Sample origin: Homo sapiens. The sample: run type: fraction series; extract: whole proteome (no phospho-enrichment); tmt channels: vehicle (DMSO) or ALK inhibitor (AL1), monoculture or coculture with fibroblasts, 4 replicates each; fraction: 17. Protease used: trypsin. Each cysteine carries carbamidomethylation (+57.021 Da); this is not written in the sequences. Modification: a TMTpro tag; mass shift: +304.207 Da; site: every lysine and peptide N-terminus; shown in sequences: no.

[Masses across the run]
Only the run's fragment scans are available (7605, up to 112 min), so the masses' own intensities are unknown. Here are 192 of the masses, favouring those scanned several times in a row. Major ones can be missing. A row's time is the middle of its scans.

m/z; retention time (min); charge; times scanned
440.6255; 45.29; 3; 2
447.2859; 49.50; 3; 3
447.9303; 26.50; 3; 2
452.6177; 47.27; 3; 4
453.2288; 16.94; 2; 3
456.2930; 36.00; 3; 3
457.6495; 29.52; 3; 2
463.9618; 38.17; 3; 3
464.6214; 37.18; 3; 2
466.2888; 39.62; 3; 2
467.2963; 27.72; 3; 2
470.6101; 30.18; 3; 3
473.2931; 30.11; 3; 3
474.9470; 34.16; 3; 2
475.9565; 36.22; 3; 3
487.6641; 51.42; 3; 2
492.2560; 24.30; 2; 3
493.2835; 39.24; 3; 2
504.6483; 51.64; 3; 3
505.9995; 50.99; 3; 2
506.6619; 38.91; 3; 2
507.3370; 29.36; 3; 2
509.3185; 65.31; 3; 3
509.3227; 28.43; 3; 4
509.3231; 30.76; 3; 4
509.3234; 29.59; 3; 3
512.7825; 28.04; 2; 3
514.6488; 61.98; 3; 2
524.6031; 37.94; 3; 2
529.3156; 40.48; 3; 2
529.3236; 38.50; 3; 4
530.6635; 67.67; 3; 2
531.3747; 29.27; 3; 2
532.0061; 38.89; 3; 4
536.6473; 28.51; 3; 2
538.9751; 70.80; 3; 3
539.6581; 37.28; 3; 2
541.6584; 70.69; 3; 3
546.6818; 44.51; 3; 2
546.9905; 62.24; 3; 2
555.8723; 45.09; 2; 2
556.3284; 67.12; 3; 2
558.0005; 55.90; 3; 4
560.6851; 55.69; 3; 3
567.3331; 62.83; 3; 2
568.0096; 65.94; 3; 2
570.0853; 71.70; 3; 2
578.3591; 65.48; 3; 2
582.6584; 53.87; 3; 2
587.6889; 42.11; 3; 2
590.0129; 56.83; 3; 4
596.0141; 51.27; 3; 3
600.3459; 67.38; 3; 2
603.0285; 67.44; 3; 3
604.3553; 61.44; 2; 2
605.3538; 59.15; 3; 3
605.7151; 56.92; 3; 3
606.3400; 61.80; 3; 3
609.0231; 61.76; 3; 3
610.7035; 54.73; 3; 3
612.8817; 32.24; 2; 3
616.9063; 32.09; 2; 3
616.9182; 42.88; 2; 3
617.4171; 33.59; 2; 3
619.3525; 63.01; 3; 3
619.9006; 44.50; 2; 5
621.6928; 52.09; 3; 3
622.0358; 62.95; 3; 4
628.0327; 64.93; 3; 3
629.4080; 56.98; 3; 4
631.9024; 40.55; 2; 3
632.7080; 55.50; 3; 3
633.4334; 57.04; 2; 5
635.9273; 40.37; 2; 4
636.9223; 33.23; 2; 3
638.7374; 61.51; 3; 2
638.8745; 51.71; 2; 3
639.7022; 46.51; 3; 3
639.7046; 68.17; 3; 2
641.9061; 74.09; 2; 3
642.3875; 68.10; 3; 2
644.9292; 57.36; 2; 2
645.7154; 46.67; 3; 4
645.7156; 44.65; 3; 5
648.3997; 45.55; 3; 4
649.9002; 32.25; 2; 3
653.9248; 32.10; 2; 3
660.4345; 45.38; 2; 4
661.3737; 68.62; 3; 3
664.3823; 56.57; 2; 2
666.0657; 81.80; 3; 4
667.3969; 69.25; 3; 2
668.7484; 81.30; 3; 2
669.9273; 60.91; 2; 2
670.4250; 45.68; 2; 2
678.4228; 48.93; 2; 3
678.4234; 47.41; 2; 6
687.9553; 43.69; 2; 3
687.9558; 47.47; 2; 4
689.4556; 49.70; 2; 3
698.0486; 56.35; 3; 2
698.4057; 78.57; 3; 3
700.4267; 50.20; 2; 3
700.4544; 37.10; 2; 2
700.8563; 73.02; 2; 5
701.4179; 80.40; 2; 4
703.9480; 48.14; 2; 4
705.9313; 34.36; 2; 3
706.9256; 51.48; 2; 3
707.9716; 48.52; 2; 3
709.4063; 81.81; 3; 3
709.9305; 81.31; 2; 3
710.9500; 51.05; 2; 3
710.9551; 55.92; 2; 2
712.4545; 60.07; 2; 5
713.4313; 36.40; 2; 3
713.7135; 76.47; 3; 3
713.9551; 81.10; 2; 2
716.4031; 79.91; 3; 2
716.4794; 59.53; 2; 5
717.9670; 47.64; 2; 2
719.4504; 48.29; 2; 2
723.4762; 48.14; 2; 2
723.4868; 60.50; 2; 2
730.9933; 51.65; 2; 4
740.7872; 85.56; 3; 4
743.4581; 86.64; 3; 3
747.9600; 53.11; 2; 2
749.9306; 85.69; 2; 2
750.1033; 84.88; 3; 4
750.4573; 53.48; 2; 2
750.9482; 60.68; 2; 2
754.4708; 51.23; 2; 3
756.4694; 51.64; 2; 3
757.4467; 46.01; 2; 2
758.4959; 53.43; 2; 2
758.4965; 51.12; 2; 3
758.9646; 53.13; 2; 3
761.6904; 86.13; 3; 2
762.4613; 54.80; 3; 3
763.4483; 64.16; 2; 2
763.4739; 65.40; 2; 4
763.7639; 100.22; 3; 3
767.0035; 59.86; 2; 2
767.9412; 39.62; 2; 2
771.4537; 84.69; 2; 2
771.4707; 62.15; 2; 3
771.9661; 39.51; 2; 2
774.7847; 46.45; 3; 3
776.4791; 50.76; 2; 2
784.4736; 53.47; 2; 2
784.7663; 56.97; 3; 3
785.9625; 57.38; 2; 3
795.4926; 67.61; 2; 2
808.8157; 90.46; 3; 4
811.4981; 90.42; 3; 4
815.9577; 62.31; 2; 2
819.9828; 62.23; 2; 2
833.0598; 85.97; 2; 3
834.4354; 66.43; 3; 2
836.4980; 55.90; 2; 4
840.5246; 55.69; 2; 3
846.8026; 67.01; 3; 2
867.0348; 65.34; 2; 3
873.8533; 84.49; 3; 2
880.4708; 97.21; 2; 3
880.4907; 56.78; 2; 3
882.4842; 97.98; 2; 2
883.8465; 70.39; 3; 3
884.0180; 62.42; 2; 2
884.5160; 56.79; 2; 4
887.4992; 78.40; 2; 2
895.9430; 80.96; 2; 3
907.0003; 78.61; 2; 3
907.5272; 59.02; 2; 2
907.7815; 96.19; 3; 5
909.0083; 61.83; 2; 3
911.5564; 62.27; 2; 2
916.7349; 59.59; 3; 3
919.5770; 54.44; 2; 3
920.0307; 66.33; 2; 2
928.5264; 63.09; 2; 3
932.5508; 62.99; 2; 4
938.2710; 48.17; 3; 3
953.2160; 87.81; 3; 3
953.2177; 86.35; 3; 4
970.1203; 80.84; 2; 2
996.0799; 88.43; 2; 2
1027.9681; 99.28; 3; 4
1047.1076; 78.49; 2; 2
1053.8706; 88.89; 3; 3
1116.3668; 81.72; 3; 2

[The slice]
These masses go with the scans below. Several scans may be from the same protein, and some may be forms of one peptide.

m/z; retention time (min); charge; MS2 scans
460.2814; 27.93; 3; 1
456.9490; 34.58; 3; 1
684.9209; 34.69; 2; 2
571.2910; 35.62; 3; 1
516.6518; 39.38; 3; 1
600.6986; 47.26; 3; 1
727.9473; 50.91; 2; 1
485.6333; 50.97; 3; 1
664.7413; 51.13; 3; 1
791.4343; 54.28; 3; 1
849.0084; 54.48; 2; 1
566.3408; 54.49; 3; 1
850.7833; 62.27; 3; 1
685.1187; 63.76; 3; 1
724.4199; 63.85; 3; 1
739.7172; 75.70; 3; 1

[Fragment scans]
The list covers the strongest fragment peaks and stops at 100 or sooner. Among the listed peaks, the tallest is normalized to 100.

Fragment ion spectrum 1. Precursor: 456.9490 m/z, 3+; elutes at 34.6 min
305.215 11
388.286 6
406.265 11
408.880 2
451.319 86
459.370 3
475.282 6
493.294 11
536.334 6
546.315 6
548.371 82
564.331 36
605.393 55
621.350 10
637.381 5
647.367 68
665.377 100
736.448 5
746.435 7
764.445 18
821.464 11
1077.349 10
Proposed peptide: TSATVGPK
Certainty: very high, 99%
Labelled peaks:
451.319,y1+ +K
548.371,y2+ +P
605.393,y3+ +G
406.265,b1+ +T
493.294,b2+ +S
564.331,b3+ +A
665.377,b4+ +T
764.445,b5+ +V
821.464,b6+ +G
475.282,b2-H2O+
546.315,b3-H2O+
647.367,b4-H2O+
746.435,b5-H2O+
536.334,a3+
637.381,a4+
736.448,a5+
305.215,intact tag

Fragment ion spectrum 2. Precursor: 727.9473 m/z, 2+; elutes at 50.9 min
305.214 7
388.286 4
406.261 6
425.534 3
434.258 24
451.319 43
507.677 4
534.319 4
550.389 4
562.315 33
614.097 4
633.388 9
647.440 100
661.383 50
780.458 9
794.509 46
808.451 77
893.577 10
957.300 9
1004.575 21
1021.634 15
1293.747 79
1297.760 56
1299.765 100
Proposed peptide: EQVFPVK
Certainty: very high, 99%
Labelled peaks:
451.319,y1+ +K
550.389,y2+ +V
647.440,y3+ +P
794.509,y4+ +F
893.577,y5+ +V
1021.634,y6+ +Q
434.258,b1+ +E
562.315,b2+ +Q
661.383,b3+ +V
808.451,b4+ +F
1004.575,b6+ +PV
406.261,a1+
534.319,a2+
633.388,a3+
780.458,a4+
305.214,intact tag

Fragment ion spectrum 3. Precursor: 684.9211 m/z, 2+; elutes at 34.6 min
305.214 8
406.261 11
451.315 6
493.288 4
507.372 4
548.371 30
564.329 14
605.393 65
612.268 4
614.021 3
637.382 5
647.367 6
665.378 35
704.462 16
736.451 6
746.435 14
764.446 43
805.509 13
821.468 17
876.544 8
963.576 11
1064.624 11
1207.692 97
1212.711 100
The same neutral mass as scan 1, in a different charge state and at about the same time. Recurring here: scan 1's b2+, b3+, b4+, b5+, b6+, y1+, y2+ and y3+.
Proposed peptide: TSATVGPK
Certainty: very high, 99%
Labelled peaks:
451.315,y1+ +K
548.371,y2+ +P
605.393,y3+ +G
704.462,y4+ +V
805.509,y5+ +T
876.544,y6+ +A
963.576,y7+ +S
406.261,b1+ +T
493.288,b2+ +S
564.329,b3+ +A
665.378,b4+ +T
764.446,b5+ +V
821.468,b6+ +G
647.367,b4-H2O+
746.435,b5-H2O+
637.382,a4+
736.451,a5+
305.214,intact tag

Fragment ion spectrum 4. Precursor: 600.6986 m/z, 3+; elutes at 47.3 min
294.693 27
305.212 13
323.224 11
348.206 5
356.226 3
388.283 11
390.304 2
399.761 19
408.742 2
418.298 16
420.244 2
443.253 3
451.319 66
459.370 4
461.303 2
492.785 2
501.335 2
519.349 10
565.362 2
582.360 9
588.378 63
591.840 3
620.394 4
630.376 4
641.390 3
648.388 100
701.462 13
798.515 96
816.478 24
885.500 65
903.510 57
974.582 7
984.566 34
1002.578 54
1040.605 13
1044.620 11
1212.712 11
Proposed peptide: LTEPASVPIHK
Certainty: very high, 99%
Labelled peaks:
451.319,y1+ +K
588.378,y2+ +H
294.693,y2++
701.462,y3+ +I
798.515,y4+ +P
399.761,y4++
418.298,b1+ +L
519.349,b2+ +T
648.388,b3+ +E
816.478,b5+ +PA
903.510,b6+ +S
1002.578,b7+ +V
1212.712,b9+ +PI
501.335,b2-H2O+
630.376,b3-H2O+
885.500,b6-H2O+
984.566,b7-H2O+
390.304,a1+
620.394,a3+
974.582,a7+
348.206,internal PIH
305.212,intact tag

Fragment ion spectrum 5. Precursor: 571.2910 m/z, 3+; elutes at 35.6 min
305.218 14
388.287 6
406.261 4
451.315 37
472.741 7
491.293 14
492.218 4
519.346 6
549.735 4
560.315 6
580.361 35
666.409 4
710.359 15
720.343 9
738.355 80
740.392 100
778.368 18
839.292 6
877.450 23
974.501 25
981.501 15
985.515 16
Proposed peptide: WSCPHCEK
Certainty: very high, 99%
Labelled peaks:
451.315,y1+ +K
580.361,y2+ +E
740.392,y3+ +C
877.450,y4+ +H
974.501,y5+ +P
491.293,b1+ +W
738.355,b3+ +SC
560.315,b2-H2O+
720.343,b3-H2O+
710.359,a3+

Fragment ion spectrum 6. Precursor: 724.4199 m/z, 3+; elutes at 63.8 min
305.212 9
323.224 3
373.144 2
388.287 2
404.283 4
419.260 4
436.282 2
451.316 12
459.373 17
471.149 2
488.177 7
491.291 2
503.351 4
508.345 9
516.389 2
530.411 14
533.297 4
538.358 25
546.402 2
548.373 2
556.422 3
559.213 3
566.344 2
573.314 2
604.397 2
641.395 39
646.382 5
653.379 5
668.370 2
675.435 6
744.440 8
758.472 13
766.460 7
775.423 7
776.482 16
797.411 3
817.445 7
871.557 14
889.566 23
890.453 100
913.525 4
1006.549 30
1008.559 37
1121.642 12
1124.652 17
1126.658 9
Proposed peptide: NNIEDVRLFLDSK
Certainty: high, 90%
Labelled peaks:
451.316,y1+ +K
538.358,y2+ +S
653.379,y3+ +D
766.460,y4+ +L
913.525,y5+ +F
641.395,y8++ +VRL
419.260,b1+ +N
533.297,b2+ +N
646.382,b3+ +I
775.423,b4+ +E
890.453,b5+ +D
573.314,b7++ +VR
817.445,b11++
305.212,intact tag

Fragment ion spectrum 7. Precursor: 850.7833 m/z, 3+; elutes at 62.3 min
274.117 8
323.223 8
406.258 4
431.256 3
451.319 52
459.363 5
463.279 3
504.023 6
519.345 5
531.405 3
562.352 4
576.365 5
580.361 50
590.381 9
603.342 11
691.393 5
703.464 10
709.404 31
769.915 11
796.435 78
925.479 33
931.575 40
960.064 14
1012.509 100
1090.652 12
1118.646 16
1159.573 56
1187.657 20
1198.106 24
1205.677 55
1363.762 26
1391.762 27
Proposed peptide: RSLAESGLSWFSESEEK
Certainty: very high, 99%
Labelled peaks:
451.319,y1+ +K
580.361,y2+ +E
709.404,y3+ +E
796.435,y4+ +S
925.479,y5+ +E
1012.509,y6+ +S
1159.573,y7+ +F
431.256,b5++
1118.646,b8+ +SGL
1205.677,b9+ +S
603.342,b9++
1391.762,b10+ +W
769.915,b11++ +F
562.352,y2-H2O+
691.393,y3-H2O+
1187.657,b9-H2O+
1090.652,a8+
1363.762,a10+
274.117,internal SW

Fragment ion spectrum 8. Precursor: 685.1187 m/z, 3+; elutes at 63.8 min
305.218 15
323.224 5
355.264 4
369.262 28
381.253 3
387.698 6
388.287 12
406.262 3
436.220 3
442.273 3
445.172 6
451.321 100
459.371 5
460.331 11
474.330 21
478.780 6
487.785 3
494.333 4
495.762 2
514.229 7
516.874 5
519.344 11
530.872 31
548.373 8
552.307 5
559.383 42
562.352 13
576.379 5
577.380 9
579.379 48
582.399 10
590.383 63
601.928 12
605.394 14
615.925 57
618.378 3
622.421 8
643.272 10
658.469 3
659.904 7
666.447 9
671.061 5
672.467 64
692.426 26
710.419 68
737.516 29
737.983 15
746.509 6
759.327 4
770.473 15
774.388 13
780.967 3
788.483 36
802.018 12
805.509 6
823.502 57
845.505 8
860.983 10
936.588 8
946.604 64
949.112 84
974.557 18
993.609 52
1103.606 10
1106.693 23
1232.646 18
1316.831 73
Proposed peptide: KPIIGILMQK
Certainty: very high, 99%
Labelled peaks:
451.321,y1+ +K
579.379,y2+ +Q
710.419,y3+ +M
823.502,y4+ +L
936.588,y5+ +I
993.609,y6+ +G
1106.693,y7+ +I
1316.831,y9+ +PI
737.516,b1+ +K
369.262,b1++
474.330,b3++ +PI
530.872,b4++ +I
559.383,b5++ +G
615.925,b6++ +I
672.467,b7++ +L
737.983,b8++ +M
802.018,b9++ +Q
562.352,y2-NH3+
381.253,internal PIIG
494.333,internal PIIGI

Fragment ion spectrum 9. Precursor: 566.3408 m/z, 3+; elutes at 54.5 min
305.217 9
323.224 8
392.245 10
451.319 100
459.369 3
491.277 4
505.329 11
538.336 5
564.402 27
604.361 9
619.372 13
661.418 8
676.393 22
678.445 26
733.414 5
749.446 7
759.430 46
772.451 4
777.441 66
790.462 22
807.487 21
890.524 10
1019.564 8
Proposed peptide: SLNGTIENLK
Certainty: very high, 99%
Labelled peaks:
451.319,y1+ +K
564.402,y2+ +L
678.445,y3+ +N
807.487,y4+ +E
392.245,b1+ +S
505.329,b2+ +L
619.372,b3+ +N
676.393,b4+ +G
777.441,b5+ +T
890.524,b6+ +I
1019.564,b7+ +E
661.418,y3-NH3+
790.462,y4-NH3+
759.430,b5-H2O+
749.446,a5+

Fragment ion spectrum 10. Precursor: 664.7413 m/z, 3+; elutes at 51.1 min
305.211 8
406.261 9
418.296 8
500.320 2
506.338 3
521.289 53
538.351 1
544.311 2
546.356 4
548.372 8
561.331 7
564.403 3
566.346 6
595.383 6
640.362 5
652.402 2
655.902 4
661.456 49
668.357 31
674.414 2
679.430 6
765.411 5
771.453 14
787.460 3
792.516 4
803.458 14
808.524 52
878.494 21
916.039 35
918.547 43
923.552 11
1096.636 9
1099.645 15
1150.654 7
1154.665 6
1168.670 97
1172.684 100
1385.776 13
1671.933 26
Proposed peptide: IQQEQRILLDK
Certainty: high, 90%
Labelled peaks:
566.346,y2+ +DK
679.430,y3+ +L
792.516,y4+ +L
595.383,y7++ +QRI
418.296,b1+ +I
546.356,b2+ +Q
674.414,b3+ +Q
803.458,b4+ +E
544.311,b6++ +QR
771.453,b10++
305.211,intact tag

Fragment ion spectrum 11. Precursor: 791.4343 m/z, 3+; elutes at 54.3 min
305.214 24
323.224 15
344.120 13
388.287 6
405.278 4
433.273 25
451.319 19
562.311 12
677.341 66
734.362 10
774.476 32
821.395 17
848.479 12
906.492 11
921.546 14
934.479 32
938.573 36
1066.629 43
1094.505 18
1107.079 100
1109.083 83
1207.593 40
Proposed peptide: QEDGSLCLVQFPSRK
Certainty: very high, 99%
Labelled peaks:
451.319,y1+ +K
938.573,y5+
1066.629,y6+ +Q
848.479,y12++
433.273,b1+ +Q
562.311,b2+ +E
677.341,b3+ +D
734.362,b4+ +G
821.395,b5+ +S
934.479,b6+ +L
1094.505,b7+ +C
1207.593,b8+ +L
774.476,y4-NH3+
921.546,y5-NH3+
405.278,a1+
305.214,intact tag

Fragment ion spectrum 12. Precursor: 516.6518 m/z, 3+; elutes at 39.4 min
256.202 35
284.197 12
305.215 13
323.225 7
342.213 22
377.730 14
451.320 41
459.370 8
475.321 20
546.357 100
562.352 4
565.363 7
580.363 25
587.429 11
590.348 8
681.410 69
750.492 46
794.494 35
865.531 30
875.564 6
Proposed peptide: AVAHALTEK
Certainty: very high, 99%
Labelled peaks:
451.320,y1+ +K
580.363,y2+ +E
681.410,y3+ +T
794.494,y4+ +L
865.531,y5+ +A
475.321,b2+ +AV
546.357,b3+ +A
342.213,b4++ +H
377.730,b5++ +A
562.352,y2-H2O+
305.215,intact tag

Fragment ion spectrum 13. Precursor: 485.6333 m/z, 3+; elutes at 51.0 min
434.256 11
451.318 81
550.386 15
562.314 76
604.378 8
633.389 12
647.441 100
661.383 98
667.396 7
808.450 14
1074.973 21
The same neutral mass as scan 2, at another charge and at about the same time. Recurring here: scan 2's b1+, b2+, b3+, b4+, y1+, y2+ and y3+.
Proposed peptide: EQVFPVK
Certainty: very high, 99%
Labelled peaks:
451.318,y1+ +K
550.386,y2+ +V
647.441,y3+ +P
434.256,b1+ +E
562.314,b2+ +Q
661.383,b3+ +V
808.450,b4+ +F
633.389,a3+

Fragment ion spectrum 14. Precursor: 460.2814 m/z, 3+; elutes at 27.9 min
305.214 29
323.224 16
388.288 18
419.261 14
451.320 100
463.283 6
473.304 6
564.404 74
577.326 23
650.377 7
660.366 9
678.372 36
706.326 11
Proposed peptide: TGNTHLK
Certainty: very high, 99%
Labelled peaks:
451.320,y1+ +K
564.404,y2+ +L
463.283,b2+ +TG
577.326,b3+ +N
678.372,b4+ +T
660.366,b4-H2O+
650.377,a4+
305.214,intact tag

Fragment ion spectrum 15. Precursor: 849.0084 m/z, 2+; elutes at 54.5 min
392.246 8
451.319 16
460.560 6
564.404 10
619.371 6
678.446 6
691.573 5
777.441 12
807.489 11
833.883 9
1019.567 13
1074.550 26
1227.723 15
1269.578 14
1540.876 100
Same neutral mass as scan 9, in a different charge state and at about the same time. Recurring here: scan 9's b1+, b3+, b5+, b7+, y1+, y2+, y3+ and y4+.
Proposed peptide: SLNGTIENLK
Certainty: very high, 99%
Labelled peaks:
451.319,y1+ +K
564.404,y2+ +L
678.446,y3+ +N
807.489,y4+ +E
392.246,b1+ +S
619.371,b3+ +LN
777.441,b5+ +GT
1019.567,b7+ +IE

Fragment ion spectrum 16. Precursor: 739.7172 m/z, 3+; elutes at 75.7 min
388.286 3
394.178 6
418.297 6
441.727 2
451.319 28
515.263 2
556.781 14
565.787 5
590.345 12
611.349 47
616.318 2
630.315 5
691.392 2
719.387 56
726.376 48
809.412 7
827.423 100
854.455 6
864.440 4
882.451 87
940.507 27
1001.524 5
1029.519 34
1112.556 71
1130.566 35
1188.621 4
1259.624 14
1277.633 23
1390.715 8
Proposed peptide: IGDEYFTFITDCK
Certainty: very high, 99%
Labelled peaks:
451.319,y1+ +K
611.349,y2+ +C
726.376,y3+ +D
827.423,y4+ +T
940.507,y5+ +I
1188.621,y7+ +TF
418.297,b1+ +I
590.345,b3+ +GD
719.387,b4+ +E
882.451,b5+ +Y
1029.519,b6+ +F
1130.566,b7+ +T
1277.633,b8+ +F
1390.715,b9+ +I
809.412,y4-H2O+
864.440,b5-H2O+
1112.556,b7-H2O+
1259.624,b8-H2O+
691.392,a4+
854.455,a5+
1001.524,a6+

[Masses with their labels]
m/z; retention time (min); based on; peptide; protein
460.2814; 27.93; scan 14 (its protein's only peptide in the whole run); TGNTHLK; RAPGEF6 (rests on one peptide)
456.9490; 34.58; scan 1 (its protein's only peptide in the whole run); TSATVGPK; H2AX (rests on one peptide)
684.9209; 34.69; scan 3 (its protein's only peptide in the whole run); TSATVGPK; H2AX (rests on one peptide)
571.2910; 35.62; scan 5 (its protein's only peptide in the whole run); WSCPHCEK; CHD4 (or a close relative) (rests on one peptide)
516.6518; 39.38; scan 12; AVAHALTEK; CCT3
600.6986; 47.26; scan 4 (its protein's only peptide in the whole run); LTEPASVPIHK; RAB3GAP1 (rests on one peptide)
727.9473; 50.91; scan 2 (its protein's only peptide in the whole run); EQVFPVK; ANTXR2 (rests on one peptide)
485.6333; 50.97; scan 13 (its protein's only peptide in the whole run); EQVFPVK; ANTXR2 (rests on one peptide)
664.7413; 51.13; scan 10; IQQEQRILLDK; UACA
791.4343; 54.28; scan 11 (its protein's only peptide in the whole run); QEDGSLCLVQFPSRK; SRP19 (rests on one peptide)
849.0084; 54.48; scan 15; SLNGTIENLK; UACA
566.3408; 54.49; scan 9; SLNGTIENLK; UACA
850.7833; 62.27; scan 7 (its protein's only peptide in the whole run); RSLAESGLSWFSESEEK; NAV1 (rests on one peptide)
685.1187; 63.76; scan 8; KPIIGILMQK; GGH
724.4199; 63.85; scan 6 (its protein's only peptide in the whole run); NNIEDVRLFLDSK; GAK (rests on one peptide)
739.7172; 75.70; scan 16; IGDEYFTFITDCK; CCT3

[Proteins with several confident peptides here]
- Scans 9, 10 and 15: 2 peptides of Uveal autoantigen with coiled-coil domains and ankyrin repeats (UACA, Q9BZF9). These scans cover residues 313-323 and 1123-1132 of its 1416 residues.
- Scans 12 and 16: 2 peptides of T-complex protein 1 subunit gamma (CCT3, P49368). These scans cover residues 355-367 and 417-425 of its 545 residues.